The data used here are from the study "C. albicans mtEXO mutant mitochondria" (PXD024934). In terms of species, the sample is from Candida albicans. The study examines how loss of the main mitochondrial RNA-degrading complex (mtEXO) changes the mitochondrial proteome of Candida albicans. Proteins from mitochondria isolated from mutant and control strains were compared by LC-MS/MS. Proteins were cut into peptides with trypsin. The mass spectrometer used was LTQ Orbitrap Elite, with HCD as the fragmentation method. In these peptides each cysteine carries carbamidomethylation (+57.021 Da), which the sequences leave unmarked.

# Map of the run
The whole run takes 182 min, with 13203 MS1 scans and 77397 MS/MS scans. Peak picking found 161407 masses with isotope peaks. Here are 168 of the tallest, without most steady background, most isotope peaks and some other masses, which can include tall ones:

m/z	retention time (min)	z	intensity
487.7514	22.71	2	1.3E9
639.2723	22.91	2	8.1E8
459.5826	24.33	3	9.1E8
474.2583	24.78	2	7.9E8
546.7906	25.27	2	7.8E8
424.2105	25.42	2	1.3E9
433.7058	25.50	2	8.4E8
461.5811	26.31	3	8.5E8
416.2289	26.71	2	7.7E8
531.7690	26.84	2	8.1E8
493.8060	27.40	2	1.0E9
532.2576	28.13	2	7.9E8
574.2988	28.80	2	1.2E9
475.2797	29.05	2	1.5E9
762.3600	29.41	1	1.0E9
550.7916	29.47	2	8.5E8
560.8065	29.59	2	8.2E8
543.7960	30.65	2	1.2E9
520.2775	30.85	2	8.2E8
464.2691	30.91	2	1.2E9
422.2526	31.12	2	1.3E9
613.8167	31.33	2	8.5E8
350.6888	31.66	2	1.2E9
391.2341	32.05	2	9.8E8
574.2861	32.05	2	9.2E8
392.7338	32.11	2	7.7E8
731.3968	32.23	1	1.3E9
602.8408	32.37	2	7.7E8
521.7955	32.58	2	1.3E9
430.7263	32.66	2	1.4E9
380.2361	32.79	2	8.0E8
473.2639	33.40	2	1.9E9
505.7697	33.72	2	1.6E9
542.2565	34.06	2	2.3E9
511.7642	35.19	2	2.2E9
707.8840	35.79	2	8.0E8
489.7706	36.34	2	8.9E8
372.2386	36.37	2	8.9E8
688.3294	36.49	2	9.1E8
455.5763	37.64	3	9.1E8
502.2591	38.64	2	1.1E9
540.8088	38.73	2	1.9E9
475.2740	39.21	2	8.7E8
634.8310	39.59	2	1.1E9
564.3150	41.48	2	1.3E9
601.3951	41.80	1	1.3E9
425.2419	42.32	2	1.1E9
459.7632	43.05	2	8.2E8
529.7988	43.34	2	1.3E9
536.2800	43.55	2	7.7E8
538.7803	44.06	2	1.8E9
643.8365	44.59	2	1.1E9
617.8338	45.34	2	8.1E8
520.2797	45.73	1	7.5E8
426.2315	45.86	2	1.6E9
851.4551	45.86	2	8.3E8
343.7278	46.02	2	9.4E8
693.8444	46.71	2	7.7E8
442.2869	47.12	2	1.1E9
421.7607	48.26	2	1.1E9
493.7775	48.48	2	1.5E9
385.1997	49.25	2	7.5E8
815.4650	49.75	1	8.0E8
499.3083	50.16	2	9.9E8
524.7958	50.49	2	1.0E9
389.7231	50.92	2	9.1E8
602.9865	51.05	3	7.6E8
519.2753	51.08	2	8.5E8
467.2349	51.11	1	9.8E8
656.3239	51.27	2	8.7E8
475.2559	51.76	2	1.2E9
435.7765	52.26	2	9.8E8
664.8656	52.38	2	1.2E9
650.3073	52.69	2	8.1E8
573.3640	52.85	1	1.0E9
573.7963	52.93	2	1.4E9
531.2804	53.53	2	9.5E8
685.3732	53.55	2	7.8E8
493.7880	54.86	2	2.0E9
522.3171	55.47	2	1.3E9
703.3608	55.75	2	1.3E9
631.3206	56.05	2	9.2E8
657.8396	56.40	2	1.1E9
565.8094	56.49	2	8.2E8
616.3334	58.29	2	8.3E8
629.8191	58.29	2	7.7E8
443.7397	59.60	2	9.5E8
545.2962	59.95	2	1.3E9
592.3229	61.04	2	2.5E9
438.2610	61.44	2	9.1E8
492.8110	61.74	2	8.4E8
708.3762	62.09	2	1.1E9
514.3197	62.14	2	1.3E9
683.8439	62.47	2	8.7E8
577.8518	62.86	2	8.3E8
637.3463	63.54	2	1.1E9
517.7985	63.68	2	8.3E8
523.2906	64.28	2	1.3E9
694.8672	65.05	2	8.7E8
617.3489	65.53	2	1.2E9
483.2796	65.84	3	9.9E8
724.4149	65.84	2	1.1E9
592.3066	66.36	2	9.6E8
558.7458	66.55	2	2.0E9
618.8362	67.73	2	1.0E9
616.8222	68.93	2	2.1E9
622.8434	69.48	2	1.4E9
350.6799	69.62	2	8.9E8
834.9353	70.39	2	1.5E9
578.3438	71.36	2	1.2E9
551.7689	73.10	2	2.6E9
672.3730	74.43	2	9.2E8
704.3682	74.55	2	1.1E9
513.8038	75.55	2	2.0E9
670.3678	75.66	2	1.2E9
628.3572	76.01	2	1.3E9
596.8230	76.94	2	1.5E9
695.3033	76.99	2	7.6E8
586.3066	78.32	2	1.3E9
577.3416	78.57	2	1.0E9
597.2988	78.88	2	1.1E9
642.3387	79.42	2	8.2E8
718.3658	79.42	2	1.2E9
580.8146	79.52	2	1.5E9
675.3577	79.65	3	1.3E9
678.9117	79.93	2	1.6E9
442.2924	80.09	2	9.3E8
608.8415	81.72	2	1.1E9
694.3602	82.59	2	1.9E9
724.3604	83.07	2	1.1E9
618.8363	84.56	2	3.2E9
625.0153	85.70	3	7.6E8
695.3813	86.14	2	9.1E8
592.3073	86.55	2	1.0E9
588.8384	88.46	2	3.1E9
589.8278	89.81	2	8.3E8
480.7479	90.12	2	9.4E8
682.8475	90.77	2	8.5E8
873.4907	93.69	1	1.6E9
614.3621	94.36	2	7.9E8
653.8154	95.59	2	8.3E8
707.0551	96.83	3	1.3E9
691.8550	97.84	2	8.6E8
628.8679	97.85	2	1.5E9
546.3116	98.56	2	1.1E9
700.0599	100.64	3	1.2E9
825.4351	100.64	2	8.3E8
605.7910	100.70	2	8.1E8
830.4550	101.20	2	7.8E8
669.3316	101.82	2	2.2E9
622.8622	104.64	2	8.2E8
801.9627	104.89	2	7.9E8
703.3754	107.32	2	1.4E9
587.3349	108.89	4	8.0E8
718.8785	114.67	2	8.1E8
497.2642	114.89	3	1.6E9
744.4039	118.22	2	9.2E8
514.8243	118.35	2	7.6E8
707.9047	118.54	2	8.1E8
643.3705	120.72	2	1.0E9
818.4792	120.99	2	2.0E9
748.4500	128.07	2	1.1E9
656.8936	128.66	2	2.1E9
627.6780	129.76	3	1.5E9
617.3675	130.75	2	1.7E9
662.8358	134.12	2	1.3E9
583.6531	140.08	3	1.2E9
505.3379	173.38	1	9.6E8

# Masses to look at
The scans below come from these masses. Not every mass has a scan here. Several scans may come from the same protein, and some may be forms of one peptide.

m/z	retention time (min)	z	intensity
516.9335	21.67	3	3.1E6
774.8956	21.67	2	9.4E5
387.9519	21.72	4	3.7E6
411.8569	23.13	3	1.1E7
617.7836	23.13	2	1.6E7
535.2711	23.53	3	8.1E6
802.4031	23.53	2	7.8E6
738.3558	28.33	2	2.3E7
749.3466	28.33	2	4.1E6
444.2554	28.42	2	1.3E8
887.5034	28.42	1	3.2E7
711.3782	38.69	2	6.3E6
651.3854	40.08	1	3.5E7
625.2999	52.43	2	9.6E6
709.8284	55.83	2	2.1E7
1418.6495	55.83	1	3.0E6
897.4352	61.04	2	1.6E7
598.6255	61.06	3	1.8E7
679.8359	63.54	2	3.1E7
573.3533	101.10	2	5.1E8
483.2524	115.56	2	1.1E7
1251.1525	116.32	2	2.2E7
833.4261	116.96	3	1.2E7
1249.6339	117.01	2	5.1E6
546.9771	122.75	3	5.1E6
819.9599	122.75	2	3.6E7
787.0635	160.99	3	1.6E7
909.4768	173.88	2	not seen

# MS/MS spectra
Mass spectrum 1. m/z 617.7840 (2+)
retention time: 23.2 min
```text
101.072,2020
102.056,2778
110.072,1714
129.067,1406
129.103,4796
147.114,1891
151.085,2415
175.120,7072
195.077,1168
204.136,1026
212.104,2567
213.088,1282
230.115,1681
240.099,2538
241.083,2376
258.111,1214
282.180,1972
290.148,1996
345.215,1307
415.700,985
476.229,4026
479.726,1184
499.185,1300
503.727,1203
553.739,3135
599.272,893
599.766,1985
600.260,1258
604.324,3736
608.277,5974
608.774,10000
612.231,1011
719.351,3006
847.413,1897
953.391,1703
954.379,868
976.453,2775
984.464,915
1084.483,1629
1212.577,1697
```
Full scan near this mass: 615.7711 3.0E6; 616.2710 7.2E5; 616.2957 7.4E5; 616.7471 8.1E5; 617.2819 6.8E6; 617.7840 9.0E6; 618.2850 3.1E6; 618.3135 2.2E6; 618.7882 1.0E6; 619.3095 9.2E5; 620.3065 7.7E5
Fragment matches: {"101.072": "a_1", "102.056": "Imm-E", "175.120": "y_1", "230.115": "a_2", "240.099": "b_2-H2O", "241.083": "b_2-NH3", "258.111": "b_2", "290.148": "y_2", "415.700": "y_6-NH3++", "476.229": "y_3", "479.726": "y_7-H2O++", "604.324": "y_4", "608.277": "prec-H2O++", "608.774": "prec-NH3++", "612.231": "b_5-H2O", "719.351": "y_5", "847.413": "y_6", "976.453": "y_7"}
Likeliest peptide: QEEQDKWDR as its M+1 isotope [99%]
Source protein: Amino acid transporter (GNP1, Q59RL1)

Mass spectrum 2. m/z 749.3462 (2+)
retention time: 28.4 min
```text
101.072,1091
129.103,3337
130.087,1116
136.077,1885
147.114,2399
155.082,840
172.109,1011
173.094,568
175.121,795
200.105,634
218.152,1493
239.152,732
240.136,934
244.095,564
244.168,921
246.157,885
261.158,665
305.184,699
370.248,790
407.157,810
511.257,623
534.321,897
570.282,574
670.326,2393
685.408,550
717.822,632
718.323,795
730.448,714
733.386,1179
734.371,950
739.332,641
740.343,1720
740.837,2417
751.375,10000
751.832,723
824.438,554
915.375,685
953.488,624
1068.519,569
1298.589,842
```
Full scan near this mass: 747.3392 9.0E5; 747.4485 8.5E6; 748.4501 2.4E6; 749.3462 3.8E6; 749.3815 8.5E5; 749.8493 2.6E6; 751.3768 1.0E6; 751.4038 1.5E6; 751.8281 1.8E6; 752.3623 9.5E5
Fragment matches: {"101.072": "a_1", "129.103": "y_1-H2O", "130.087": "y_1-NH3", "147.114": "y_1", "172.109": "a_2", "200.105": "b_2", "218.152": "y_2", "740.343": "prec-H2O++", "740.837": "prec-NH3++", "1298.589": "y_12"}
Likeliest peptide: QATEDESAGQQLAK with a sodium ion in place of a proton (+21.982 Da) (unlocalised) [40%]
Source protein: Amino acid transporter (GNP1, Q59RL1), if the peptide is right

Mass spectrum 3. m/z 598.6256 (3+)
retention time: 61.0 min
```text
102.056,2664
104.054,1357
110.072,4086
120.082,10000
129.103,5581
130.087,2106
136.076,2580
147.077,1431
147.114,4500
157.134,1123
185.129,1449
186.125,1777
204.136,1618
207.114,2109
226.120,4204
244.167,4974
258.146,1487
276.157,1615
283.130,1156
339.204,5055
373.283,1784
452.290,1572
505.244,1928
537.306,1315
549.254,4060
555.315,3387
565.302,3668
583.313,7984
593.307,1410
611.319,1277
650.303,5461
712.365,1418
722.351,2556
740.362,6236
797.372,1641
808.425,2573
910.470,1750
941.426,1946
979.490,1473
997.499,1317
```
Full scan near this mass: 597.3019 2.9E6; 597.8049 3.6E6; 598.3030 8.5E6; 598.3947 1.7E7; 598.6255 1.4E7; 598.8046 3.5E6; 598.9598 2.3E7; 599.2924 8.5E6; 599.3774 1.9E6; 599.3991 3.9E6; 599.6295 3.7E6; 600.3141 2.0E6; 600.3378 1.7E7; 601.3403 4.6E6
Fragment matches: {"102.056": "a_1", "120.082": "Imm-F", "129.103": "y_1-H2O", "130.087": "y_1-NH3", "147.114": "y_1", "258.146": "y_2-H2O", "276.157": "y_2", "549.254": "y_5", "593.307": "b_5-H2O", "611.319": "b_5", "650.303": "y_6", "712.365": "a_6", "722.351": "b_6-H2O", "740.362": "b_6", "797.372": "y_7", "910.470": "b_8", "941.426": "y_9", "979.490": "b_9-H2O", "997.499": "b_9"}
Likeliest peptide: EVRPEELGSFTGSEEK [99%]
Source protein: Amino acid transporter (GNP1, Q59RL1)

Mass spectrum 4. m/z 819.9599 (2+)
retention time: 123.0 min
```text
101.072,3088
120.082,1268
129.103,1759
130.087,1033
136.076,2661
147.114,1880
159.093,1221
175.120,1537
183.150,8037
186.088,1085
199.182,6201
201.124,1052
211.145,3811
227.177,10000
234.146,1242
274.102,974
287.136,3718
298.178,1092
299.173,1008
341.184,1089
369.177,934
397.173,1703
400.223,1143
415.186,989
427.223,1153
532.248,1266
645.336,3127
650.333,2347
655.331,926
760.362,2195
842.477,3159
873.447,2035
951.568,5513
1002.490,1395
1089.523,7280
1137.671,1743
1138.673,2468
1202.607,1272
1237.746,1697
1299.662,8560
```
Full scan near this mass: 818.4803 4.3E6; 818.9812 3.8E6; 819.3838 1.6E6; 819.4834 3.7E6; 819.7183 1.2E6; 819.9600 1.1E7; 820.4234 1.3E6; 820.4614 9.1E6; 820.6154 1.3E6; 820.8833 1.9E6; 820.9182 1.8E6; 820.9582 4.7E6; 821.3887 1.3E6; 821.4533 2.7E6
Fragment matches: {"175.120": "y_1", "183.150": "internal IP-CO", "199.182": "a_2", "201.124": "internal IS", "211.145": "internal IP", "227.177": "b_2", "287.136": "y_2-NH3", "298.178": "internal PIS", "427.223": "internal PISE", "532.248": "y_4", "645.336": "y_5", "650.333": "y_11++", "655.331": "internal PISEID", "760.362": "y_6", "873.447": "y_7", "1002.490": "y_8", "1089.523": "y_9", "1202.607": "y_10", "1299.662": "y_11"}
Likeliest peptide: LLIPISEIDINNER [99%]
Source protein: Amino acid transporter (GNP1, Q59RL1)

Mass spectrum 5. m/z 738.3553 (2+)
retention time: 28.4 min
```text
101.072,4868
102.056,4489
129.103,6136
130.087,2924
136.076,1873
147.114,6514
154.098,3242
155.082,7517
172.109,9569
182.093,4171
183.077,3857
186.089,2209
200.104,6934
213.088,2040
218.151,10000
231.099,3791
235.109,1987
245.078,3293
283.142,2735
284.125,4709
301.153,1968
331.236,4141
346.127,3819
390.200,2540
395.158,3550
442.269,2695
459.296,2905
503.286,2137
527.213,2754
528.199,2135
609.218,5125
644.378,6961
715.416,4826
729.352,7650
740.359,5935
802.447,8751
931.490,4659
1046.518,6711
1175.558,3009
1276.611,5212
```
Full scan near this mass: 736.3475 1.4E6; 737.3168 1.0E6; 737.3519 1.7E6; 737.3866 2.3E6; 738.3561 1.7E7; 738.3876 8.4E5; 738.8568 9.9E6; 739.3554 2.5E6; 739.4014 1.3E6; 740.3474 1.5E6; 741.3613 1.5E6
Fragment matches: {"101.072": "a_1", "102.056": "Imm-E", "129.103": "y_1-H2O", "130.087": "y_1-NH3", "147.114": "y_1", "172.109": "a_2", "182.093": "b_2-H2O", "183.077": "b_2-NH3", "186.089": "internal GQ", "200.104": "b_2", "213.088": "internal TE-H2O", "218.151": "y_2", "231.099": "internal TE", "245.078": "internal ED", "283.142": "b_3-H2O", "284.125": "b_3-NH3", "301.153": "b_3", "331.236": "y_3", "346.127": "internal TED", "442.269": "y_4-NH3", "459.296": "y_4", "527.213": "b_5-H2O", "528.199": "b_5-NH3", "644.378": "y_6", "715.416": "y_7", "729.352": "prec-H2O++", "802.447": "y_8", "931.490": "y_9", "1046.518": "y_10", "1175.558": "y_11", "1276.611": "y_12"}
Likeliest peptide: QATEDESAGQQLAK [99%]
Source protein: Amino acid transporter (GNP1, Q59RL1)

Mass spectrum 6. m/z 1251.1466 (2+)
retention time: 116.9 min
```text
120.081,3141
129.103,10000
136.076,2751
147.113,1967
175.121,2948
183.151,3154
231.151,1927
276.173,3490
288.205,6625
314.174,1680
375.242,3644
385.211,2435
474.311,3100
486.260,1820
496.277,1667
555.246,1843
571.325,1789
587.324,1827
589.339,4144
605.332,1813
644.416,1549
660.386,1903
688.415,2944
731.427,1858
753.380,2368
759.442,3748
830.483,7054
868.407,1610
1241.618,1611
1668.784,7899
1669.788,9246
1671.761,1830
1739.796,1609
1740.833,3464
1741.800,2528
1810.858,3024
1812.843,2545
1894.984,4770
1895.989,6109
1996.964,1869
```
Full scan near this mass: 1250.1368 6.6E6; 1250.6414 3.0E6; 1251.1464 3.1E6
Fragment matches: {"120.081": "Imm-F", "129.103": "y_1-H2O", "136.076": "Imm-Y", "147.113": "y_1", "276.173": "b_2", "314.174": "internal VVD", "375.242": "b_3", "385.211": "internal VDVA", "474.311": "b_4", "496.277": "y_4", "555.246": "internal PVEND", "571.325": "b_5-H2O", "589.339": "b_5", "688.415": "b_6", "753.380": "y_6", "759.442": "b_7", "830.483": "b_8", "868.407": "y_7", "1668.784": "y_14", "1669.788": "y_14 isotope", "1810.858": "y_16"}
Likeliest peptide: KFVVDVAAPVENDVFDQESYVK as its M+3 isotope [90%]
Source protein: Large ribosomal subunit protein eL22 (RPL22B, A0A1D8PM41)

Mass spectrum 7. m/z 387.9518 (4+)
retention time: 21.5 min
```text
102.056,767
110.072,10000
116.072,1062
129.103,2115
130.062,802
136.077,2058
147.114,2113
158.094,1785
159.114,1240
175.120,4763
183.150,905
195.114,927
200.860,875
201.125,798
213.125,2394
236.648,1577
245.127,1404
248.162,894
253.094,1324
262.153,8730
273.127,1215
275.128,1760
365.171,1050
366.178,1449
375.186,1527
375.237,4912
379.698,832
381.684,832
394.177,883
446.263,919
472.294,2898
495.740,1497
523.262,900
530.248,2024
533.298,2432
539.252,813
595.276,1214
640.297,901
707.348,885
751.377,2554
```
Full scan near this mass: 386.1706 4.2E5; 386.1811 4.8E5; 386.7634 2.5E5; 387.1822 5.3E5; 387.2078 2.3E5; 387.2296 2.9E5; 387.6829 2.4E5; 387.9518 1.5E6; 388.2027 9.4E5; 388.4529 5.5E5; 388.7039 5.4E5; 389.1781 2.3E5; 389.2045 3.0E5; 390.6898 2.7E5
Fragment matches: {"110.072": "Imm-H", "158.094": "y_1-NH3", "175.120": "y_1", "201.125": "a_2", "236.648": "y_4++", "245.127": "y_2-NH3", "253.094": "internal DH", "262.153": "y_2", "275.128": "internal HH", "366.178": "b_3", "375.237": "y_3", "472.294": "y_4", "495.740": "b_8++", "530.248": "b_9-H2O++", "539.252": "b_9++", "640.297": "b_5"}
Likeliest peptide: IDHHHHVNSPLSR [99%]
Source protein: Zn(2+) transporter (ZRT3, A0A1D8PGH6)

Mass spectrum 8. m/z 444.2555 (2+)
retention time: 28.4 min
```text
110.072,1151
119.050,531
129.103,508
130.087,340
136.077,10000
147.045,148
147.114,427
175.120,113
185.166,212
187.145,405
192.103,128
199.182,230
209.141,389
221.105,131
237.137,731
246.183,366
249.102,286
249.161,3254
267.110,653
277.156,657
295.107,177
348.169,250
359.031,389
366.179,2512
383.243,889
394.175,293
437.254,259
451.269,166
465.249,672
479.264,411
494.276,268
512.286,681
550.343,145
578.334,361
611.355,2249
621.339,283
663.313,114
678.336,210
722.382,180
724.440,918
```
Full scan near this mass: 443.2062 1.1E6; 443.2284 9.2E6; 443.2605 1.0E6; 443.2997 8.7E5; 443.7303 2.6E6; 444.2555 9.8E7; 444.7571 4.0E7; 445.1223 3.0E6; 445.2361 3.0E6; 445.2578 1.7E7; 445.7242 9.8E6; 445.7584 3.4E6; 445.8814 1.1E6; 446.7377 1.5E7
Fragment matches: {"110.072": "Imm-H", "129.103": "y_1-H2O", "130.087": "y_1-NH3", "136.077": "Imm-Y", "147.114": "y_1", "209.141": "internal HV-CO", "237.137": "internal HV", "246.183": "y_2", "249.102": "internal EH-H2O", "249.161": "a_2", "267.110": "internal EH", "277.156": "b_2", "348.169": "internal VEH-H2O", "366.179": "internal VEH", "383.243": "y_3", "465.249": "internal VEHV", "479.264": "internal LVEH", "494.276": "y_4-H2O", "512.286": "y_4", "611.355": "y_5", "724.440": "y_6"}
Likeliest peptide: YLVEHVK [99%]
Source protein: Large ribosomal subunit protein eL22 (RPL22B, A0A1D8PM41)

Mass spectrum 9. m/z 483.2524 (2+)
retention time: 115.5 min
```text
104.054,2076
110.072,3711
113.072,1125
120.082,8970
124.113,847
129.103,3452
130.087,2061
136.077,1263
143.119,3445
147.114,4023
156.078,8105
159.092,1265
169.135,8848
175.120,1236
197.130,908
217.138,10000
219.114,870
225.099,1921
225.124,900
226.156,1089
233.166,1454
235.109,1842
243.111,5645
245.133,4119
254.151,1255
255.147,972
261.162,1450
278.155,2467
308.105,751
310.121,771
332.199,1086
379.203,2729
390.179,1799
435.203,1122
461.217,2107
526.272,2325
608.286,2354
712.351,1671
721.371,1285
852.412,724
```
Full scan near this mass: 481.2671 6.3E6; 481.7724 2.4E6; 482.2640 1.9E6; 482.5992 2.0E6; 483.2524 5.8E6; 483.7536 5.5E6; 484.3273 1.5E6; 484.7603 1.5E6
Fragment matches: {"104.054": "Imm-M", "110.072": "Imm-H", "120.082": "Imm-F", "156.078": "y_1", "217.138": "a_2", "219.114": "internal FA", "225.099": "y_2-H2O", "233.166": "internal IF-CO", "235.109": "internal FS", "243.111": "y_2", "245.133": "b_2", "261.162": "internal IF", "332.199": "internal IFA", "390.179": "y_3", "461.217": "y_4", "608.286": "y_5", "721.371": "y_6", "852.412": "y_7"}
Likeliest peptide: IMIFAFSH [99%]
Source protein: Amino acid transporter (GNP1, Q59RL1)

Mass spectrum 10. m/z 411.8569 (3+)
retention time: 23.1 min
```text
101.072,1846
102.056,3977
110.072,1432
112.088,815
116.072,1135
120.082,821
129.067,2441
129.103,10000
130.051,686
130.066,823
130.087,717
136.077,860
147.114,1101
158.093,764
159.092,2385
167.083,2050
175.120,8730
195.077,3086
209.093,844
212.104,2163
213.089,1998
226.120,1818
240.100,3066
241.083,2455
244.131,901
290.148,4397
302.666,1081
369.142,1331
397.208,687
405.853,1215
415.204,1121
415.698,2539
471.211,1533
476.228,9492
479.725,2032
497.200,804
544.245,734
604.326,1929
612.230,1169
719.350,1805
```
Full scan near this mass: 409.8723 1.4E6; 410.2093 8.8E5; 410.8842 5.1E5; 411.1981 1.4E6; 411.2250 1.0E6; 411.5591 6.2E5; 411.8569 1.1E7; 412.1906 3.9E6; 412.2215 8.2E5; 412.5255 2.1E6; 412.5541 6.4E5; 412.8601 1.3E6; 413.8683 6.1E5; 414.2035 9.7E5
Fragment matches: {"101.072": "a_1", "102.056": "Imm-E", "112.088": "Imm-R-NH3", "158.093": "y_1-NH3", "159.092": "Imm-W", "175.120": "y_1", "240.100": "b_2-H2O", "241.083": "b_2-NH3", "244.131": "internal DK", "290.148": "y_2", "302.666": "y_4++", "369.142": "b_3-H2O", "405.853": "prec-H2O+++", "415.204": "y_6-H2O++", "415.698": "y_6-NH3++", "476.228": "y_3", "479.725": "y_7-H2O++", "497.200": "b_4-H2O", "544.245": "y_8-H2O++", "604.326": "y_4", "612.230": "b_5-H2O", "719.350": "y_5"}
Likeliest peptide: QEEQDKWDR [99%]
Source protein: Amino acid transporter (GNP1, Q59RL1)

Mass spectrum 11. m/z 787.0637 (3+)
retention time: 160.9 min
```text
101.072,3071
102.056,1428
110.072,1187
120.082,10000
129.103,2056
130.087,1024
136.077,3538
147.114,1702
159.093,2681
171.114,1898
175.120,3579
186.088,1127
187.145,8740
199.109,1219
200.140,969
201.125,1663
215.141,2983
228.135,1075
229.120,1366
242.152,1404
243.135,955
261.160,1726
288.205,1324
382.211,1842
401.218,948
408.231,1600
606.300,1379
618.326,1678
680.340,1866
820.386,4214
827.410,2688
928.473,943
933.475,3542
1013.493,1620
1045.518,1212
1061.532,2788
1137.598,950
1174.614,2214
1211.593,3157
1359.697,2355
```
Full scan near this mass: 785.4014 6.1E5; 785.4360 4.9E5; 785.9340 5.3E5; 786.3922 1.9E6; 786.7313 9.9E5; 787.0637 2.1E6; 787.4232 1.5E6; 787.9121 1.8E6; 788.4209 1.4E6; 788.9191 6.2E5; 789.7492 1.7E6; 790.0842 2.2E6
Fragment matches: {"101.072": "Imm-Q", "102.056": "Imm-E", "120.082": "Imm-F", "136.077": "Imm-Y", "159.093": "Imm-W", "171.114": "internal PT-CO", "175.120": "y_1", "186.088": "internal QG", "187.145": "a_2", "199.109": "internal PT", "201.125": "internal SL", "215.141": "b_2", "229.120": "internal ID", "242.152": "internal LQ", "606.300": "y_9++", "680.340": "y_5", "827.410": "y_6", "928.473": "b_9", "1013.493": "y_7", "1211.593": "y_9"}
Likeliest peptide: TLQSLAEQGFAPTWFNYIDR as its M+2 isotope [90%]
Source protein: Amino acid transporter (GNP1, Q59RL1)

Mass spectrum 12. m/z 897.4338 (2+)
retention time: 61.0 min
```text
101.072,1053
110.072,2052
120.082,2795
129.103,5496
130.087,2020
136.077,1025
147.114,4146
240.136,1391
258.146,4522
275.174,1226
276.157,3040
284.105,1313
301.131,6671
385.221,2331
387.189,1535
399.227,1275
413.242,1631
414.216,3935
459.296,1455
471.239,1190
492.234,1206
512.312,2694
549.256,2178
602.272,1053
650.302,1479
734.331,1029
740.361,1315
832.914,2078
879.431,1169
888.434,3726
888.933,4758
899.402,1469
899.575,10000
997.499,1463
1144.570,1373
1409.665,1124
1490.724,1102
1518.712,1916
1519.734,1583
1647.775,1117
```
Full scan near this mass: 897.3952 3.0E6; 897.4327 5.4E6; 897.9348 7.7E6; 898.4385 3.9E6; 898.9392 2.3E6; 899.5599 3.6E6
Same neutral mass as scan 3, at another charge and at about the same time. The peaks in common include scan 3's b_6, b_9, y_1, y_2, y_5 and y_6.
Fragment matches: {"120.082": "Imm-F", "129.103": "y_1-H2O", "130.087": "y_1-NH3", "147.114": "y_1", "258.146": "y_2-H2O", "276.157": "y_2", "385.221": "b_3", "387.189": "y_3-H2O", "492.234": "y_4", "549.256": "y_5", "650.302": "y_6", "740.361": "b_6", "832.914": "y_15++", "888.434": "prec-H2O++", "888.933": "prec-H2O++ isotope", "997.499": "b_9", "1144.570": "b_10", "1409.665": "y_13", "1490.724": "a_14", "1518.712": "b_14", "1647.775": "b_15"}
Likeliest peptide: EVRPEELGSFTGSEEK [99%]
Source protein: Amino acid transporter (GNP1, Q59RL1)

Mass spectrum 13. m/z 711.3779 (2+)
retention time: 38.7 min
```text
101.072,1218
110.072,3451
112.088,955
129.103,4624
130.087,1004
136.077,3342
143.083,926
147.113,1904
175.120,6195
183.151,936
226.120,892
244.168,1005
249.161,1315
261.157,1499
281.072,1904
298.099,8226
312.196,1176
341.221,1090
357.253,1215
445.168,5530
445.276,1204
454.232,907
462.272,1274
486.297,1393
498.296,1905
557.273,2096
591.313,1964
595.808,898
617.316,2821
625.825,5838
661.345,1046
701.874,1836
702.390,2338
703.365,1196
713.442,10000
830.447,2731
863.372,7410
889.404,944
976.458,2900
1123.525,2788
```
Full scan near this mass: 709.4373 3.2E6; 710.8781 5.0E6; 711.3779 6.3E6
Fragment matches: {"112.088": "Imm-R-NH3", "129.103": "y_1-H2O", "130.087": "y_1-NH3", "147.113": "y_1", "261.157": "y_2", "445.276": "y_4", "701.874": "prec-H2O++", "863.372": "b_7", "976.458": "b_8"}
Likeliest peptide: RFDELDSLIANK as its M+1 isotope [45%]
Source protein: Pep7p (PEP7, Q59UQ8), if the peptide is right

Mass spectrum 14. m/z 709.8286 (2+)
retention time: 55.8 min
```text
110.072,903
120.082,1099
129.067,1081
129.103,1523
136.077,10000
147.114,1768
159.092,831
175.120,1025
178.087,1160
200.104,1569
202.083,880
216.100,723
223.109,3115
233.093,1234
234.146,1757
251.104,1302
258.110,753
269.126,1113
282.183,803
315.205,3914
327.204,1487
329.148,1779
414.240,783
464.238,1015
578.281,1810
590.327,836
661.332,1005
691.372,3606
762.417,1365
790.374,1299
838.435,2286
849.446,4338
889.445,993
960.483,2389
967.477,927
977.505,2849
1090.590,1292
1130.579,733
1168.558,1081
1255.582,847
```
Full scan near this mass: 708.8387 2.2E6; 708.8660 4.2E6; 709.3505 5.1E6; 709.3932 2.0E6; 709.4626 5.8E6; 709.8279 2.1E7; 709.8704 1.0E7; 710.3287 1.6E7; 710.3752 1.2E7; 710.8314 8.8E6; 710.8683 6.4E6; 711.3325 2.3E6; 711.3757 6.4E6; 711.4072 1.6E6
Fragment matches: {"120.082": "Imm-F", "129.103": "y_1-H2O", "136.077": "Imm-Y", "147.114": "y_1", "202.083": "internal SN", "216.100": "internal NT", "223.109": "a_2", "233.093": "b_2-H2O", "234.146": "y_2", "251.104": "b_2", "464.238": "y_4", "578.281": "y_5", "691.372": "y_6", "838.435": "y_7", "967.477": "y_8", "1168.558": "y_10", "1255.582": "y_11"}
Likeliest peptide: YSSNEFLNTESK [99%]
Source protein: Amino acid transporter (GNP1, Q59RL1)

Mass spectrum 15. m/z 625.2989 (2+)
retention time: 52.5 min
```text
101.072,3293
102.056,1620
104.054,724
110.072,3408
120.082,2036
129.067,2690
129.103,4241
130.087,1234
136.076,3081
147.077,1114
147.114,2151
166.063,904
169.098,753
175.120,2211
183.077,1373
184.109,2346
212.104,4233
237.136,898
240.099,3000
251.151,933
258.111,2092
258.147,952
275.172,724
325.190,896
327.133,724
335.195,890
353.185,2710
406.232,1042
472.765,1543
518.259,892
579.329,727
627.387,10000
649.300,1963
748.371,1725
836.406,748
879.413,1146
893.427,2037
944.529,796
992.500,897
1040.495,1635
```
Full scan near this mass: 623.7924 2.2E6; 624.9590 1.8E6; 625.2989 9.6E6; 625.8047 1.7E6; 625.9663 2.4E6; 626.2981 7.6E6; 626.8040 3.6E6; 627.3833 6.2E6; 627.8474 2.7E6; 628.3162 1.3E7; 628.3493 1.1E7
Fragment matches: {"101.072": "Imm-Q", "102.056": "a_1", "104.054": "Imm-M", "129.103": "y_1-H2O", "130.087": "y_1-NH3", "147.114": "y_1", "240.099": "b_2-H2O", "258.111": "b_2", "258.147": "y_2-NH3", "275.172": "y_2", "353.185": "b_3-H2O", "518.259": "y_4", "649.300": "y_5", "748.371": "y_6", "879.413": "y_7", "992.500": "y_8"}
Likeliest peptide: EQLMVMNEQK [90%]
Source protein: Pep7p (PEP7, Q59UQ8)

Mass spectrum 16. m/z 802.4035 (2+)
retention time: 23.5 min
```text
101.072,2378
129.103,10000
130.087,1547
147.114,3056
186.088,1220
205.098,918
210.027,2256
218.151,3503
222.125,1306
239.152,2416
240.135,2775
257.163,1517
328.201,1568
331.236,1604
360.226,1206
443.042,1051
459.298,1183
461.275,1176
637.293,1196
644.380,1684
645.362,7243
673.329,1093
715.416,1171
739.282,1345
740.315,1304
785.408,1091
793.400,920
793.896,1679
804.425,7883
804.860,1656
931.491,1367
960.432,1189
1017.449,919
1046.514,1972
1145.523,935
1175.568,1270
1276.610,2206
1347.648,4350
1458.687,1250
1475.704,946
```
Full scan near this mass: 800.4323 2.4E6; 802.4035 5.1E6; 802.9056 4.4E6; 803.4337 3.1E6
Compared with scan 5, this peptide measures about 128.10 Da heavier. Recurring here: that scan's y_3, y_4, y_6, y_7, y_9, y_10, y_11 and y_12. Moved by the same mass: scan 5's b_2 to 328.201 (b_3 here).
Fragment matches: {"101.072": "Imm-Q", "129.103": "y_1-H2O", "130.087": "y_1-NH3", "147.114": "y_1", "186.088": "internal GQ", "218.151": "y_2", "239.152": "b_2-H2O", "240.135": "b_2-NH3", "257.163": "b_2", "328.201": "b_3", "331.236": "y_3", "459.298": "y_4", "637.293": "b_12++", "644.380": "y_6", "673.329": "b_6", "715.416": "y_7", "793.400": "prec-H2O++", "793.896": "prec-NH3++", "931.491": "y_9", "960.432": "b_9", "1017.449": "b_10", "1046.514": "y_10", "1145.523": "b_11", "1175.568": "y_11", "1276.610": "y_12", "1347.648": "y_13", "1458.687": "y_14-NH3", "1475.704": "y_14"}
Likeliest peptide: KQATEDESAGQQLAK [99%]
Source protein: Amino acid transporter (GNP1, Q59RL1)

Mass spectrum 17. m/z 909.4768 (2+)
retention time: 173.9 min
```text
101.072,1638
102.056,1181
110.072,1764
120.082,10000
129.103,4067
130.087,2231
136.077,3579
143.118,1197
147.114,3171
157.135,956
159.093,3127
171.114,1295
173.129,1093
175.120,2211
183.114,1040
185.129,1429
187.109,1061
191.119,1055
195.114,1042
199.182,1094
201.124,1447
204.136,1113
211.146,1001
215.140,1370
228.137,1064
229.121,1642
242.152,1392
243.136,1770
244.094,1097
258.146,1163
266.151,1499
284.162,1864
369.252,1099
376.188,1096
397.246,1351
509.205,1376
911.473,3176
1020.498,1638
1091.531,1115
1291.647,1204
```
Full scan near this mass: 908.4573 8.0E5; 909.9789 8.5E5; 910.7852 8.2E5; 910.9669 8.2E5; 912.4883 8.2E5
Fragment matches: nothing assigned
Likeliest peptide: no reliable match

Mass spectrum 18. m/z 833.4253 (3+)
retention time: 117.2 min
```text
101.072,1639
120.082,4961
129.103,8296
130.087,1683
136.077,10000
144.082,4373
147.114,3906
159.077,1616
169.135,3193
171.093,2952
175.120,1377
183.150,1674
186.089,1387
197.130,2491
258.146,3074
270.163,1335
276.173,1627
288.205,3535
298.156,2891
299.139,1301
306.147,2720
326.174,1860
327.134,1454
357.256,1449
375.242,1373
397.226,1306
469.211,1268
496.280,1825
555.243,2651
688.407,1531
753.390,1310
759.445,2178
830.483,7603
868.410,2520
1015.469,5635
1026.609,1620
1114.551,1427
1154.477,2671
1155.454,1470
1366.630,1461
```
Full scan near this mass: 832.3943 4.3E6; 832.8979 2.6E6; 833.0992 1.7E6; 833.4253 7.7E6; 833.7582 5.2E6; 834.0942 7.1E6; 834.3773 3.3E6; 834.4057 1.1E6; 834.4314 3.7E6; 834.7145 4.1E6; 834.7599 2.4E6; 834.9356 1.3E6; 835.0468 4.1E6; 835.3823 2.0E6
Fragment matches: {"101.072": "Imm-Q", "120.082": "Imm-F", "129.103": "y_1-H2O", "130.087": "y_1-NH3", "136.077": "Imm-Y", "147.114": "y_1", "169.135": "internal PV-CO", "197.130": "internal PV", "276.173": "b_2", "326.174": "internal PVE", "375.242": "b_3", "496.280": "y_4", "555.243": "internal PVEND", "688.407": "b_6", "753.390": "y_6", "759.445": "b_7", "830.483": "b_8", "868.410": "y_7", "1026.609": "b_10", "1114.551": "y_9"}
Likeliest peptide: KFVVDVAAPVENDVFDQESYVK [99%]
Source protein: Large ribosomal subunit protein eL22 (RPL22B, A0A1D8PM41)

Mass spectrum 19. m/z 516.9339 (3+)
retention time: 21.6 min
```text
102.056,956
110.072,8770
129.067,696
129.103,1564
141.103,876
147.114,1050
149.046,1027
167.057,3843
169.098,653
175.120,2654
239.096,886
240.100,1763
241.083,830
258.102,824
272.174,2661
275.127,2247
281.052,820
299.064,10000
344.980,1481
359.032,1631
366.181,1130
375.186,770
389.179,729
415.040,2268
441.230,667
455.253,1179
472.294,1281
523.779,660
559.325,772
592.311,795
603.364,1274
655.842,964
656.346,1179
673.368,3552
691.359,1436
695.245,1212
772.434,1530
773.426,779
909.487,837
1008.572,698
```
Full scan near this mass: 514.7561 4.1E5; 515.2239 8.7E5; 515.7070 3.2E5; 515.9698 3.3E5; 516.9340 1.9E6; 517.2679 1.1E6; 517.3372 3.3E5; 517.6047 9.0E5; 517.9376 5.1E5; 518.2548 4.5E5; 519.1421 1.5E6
Same neutral mass as scan 7, in a different charge state and at about the same time. Shared peaks include that scan's b_3, y_1 and y_4.
Fragment matches: {"110.072": "Imm-H", "175.120": "y_1", "366.181": "b_3", "389.179": "b_6++", "455.253": "y_8++", "472.294": "y_4", "523.779": "y_9++", "559.325": "y_5", "592.311": "y_10++", "656.346": "y_6-NH3", "673.368": "y_6", "772.434": "y_7", "909.487": "y_8"}
Likeliest peptide: IDHHHHVNSPLSR [99%]
Source protein: Zn(2+) transporter (ZRT3, A0A1D8PGH6)

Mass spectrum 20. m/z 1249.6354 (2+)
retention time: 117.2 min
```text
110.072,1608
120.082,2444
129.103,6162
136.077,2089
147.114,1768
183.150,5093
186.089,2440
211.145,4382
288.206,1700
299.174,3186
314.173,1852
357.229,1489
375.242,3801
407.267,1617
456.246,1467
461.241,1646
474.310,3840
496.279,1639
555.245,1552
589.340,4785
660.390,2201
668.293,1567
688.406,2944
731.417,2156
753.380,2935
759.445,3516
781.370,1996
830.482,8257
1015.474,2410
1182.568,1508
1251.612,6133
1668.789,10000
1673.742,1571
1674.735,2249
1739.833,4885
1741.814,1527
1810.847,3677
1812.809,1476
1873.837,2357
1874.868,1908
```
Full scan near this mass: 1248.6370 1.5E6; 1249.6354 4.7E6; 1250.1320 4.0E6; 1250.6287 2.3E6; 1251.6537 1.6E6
The same neutral mass as scan 18, at another charge and at about the same time. The peaks in common include scan 18's b_3, b_6, b_7, b_8, y_1, y_4 and y_6.
Fragment matches: {"120.082": "Imm-F", "129.103": "y_1-H2O", "136.077": "Imm-Y", "147.114": "y_1", "314.173": "internal VVD", "357.229": "b_3-H2O", "375.242": "b_3", "461.241": "internal FVVD", "474.310": "b_4", "496.279": "y_4", "555.245": "internal PVEND", "589.340": "b_5", "688.406": "b_6", "753.380": "y_6", "759.445": "b_7", "830.482": "b_8", "1015.474": "y_8", "1668.789": "y_14", "1739.833": "y_15", "1810.847": "y_16"}
Likeliest peptide: KFVVDVAAPVENDVFDQESYVK [90%]
Source protein: Large ribosomal subunit protein eL22 (RPL22B, A0A1D8PM41)

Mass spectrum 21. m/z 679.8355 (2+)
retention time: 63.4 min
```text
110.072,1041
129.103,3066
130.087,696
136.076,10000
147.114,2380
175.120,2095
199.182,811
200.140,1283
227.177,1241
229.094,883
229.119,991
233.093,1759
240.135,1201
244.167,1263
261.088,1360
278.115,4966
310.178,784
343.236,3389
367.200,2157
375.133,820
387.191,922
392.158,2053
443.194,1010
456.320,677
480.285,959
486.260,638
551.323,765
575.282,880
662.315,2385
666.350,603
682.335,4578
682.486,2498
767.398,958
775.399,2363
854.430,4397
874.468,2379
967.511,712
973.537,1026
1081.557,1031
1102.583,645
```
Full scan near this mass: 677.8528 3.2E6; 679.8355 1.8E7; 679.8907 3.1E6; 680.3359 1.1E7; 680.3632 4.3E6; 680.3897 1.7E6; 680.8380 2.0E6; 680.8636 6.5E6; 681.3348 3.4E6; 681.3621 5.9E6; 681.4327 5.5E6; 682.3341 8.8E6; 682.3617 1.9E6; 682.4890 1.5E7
Fragment matches: {"129.103": "y_1-H2O", "130.087": "y_1-NH3", "136.076": "Imm-Y", "147.114": "y_1", "229.094": "internal NN", "261.088": "b_2-NH3", "278.115": "b_2", "310.178": "y_2", "367.200": "y_3", "375.133": "b_3-NH3", "392.158": "b_3", "480.285": "y_4", "551.323": "y_5", "666.350": "y_6", "767.398": "y_7", "854.430": "y_8", "967.511": "y_9", "1081.557": "y_10"}
Likeliest peptide: YNNISTDALGYK [99%]
Source protein: Amino acid transporter (GNP1, Q59RL1)
Looks chimeric with: ASVEVVISPTSDR (2+), giving y_1 175.120, b_4 387.191, b_5 486.260, y_5 575.282, y_6 662.315, y_7 775.399, y_8 874.468, y_9 973.537, y_10 1102.583

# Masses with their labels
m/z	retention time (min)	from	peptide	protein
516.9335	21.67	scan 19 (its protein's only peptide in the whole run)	IDHHHHVNSPLSR	ZRT3 (rests on one peptide)
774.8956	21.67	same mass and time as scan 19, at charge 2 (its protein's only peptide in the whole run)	IDHHHHVNSPLSR	ZRT3 (rests on one peptide)
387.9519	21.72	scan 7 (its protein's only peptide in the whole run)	IDHHHHVNSPLSR	ZRT3 (rests on one peptide)
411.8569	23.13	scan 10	QEEQDKWDR	GNP1
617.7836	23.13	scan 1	QEEQDKWDR as its M+1 isotope	GNP1
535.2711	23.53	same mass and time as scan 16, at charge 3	KQATEDESAGQQLAK	GNP1
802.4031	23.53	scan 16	KQATEDESAGQQLAK	GNP1
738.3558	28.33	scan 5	QATEDESAGQQLAK	GNP1
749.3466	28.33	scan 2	QATEDESAGQQLAK with a sodium ion in place of a proton (+21.982 Da); the site is not settled (only a guess)	GNP1, if the peptide is right
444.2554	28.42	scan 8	YLVEHVK	RPL22B
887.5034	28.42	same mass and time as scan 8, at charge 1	YLVEHVK	RPL22B
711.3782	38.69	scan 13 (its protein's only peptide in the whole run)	RFDELDSLIANK as its M+1 isotope (only a guess)	PEP7, if the peptide is right (rests on one peptide)
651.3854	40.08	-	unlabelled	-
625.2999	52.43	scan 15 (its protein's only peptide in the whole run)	EQLMVMNEQK	PEP7 (rests on one peptide)
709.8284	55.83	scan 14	YSSNEFLNTESK	GNP1
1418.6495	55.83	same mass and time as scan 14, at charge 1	YSSNEFLNTESK	GNP1
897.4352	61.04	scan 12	EVRPEELGSFTGSEEK	GNP1
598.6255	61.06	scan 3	EVRPEELGSFTGSEEK	GNP1
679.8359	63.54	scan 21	YNNISTDALGYK	GNP1
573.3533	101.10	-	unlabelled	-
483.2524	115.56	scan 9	IMIFAFSH	GNP1
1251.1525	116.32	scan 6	KFVVDVAAPVENDVFDQESYVK as its M+3 isotope	RPL22B
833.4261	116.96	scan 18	KFVVDVAAPVENDVFDQESYVK	RPL22B
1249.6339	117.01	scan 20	KFVVDVAAPVENDVFDQESYVK	RPL22B
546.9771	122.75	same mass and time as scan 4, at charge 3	LLIPISEIDINNER	GNP1
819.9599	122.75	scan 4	LLIPISEIDINNER	GNP1
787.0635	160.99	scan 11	TLQSLAEQGFAPTWFNYIDR as its M+2 isotope	GNP1
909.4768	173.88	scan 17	unlabelled	-

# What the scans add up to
- Scans 1, 3, 4, 5, 9, 10, 11, 12, 14, 16 and 21: 9 peptides of Amino acid transporter (GNP1, Q59RL1). These scans cover residues 12-39, 52-66, 374-393, 454-465, 531-544, 557-565 and 572-579 of its 579 residues. Scan 2 may belong here too.
- Scans 6, 8, 18 and 20: 2 peptides of Large ribosomal subunit protein eL22 (RPL22B, A0A1D8PM41). These scans cover residues 14-42 of its 124 residues.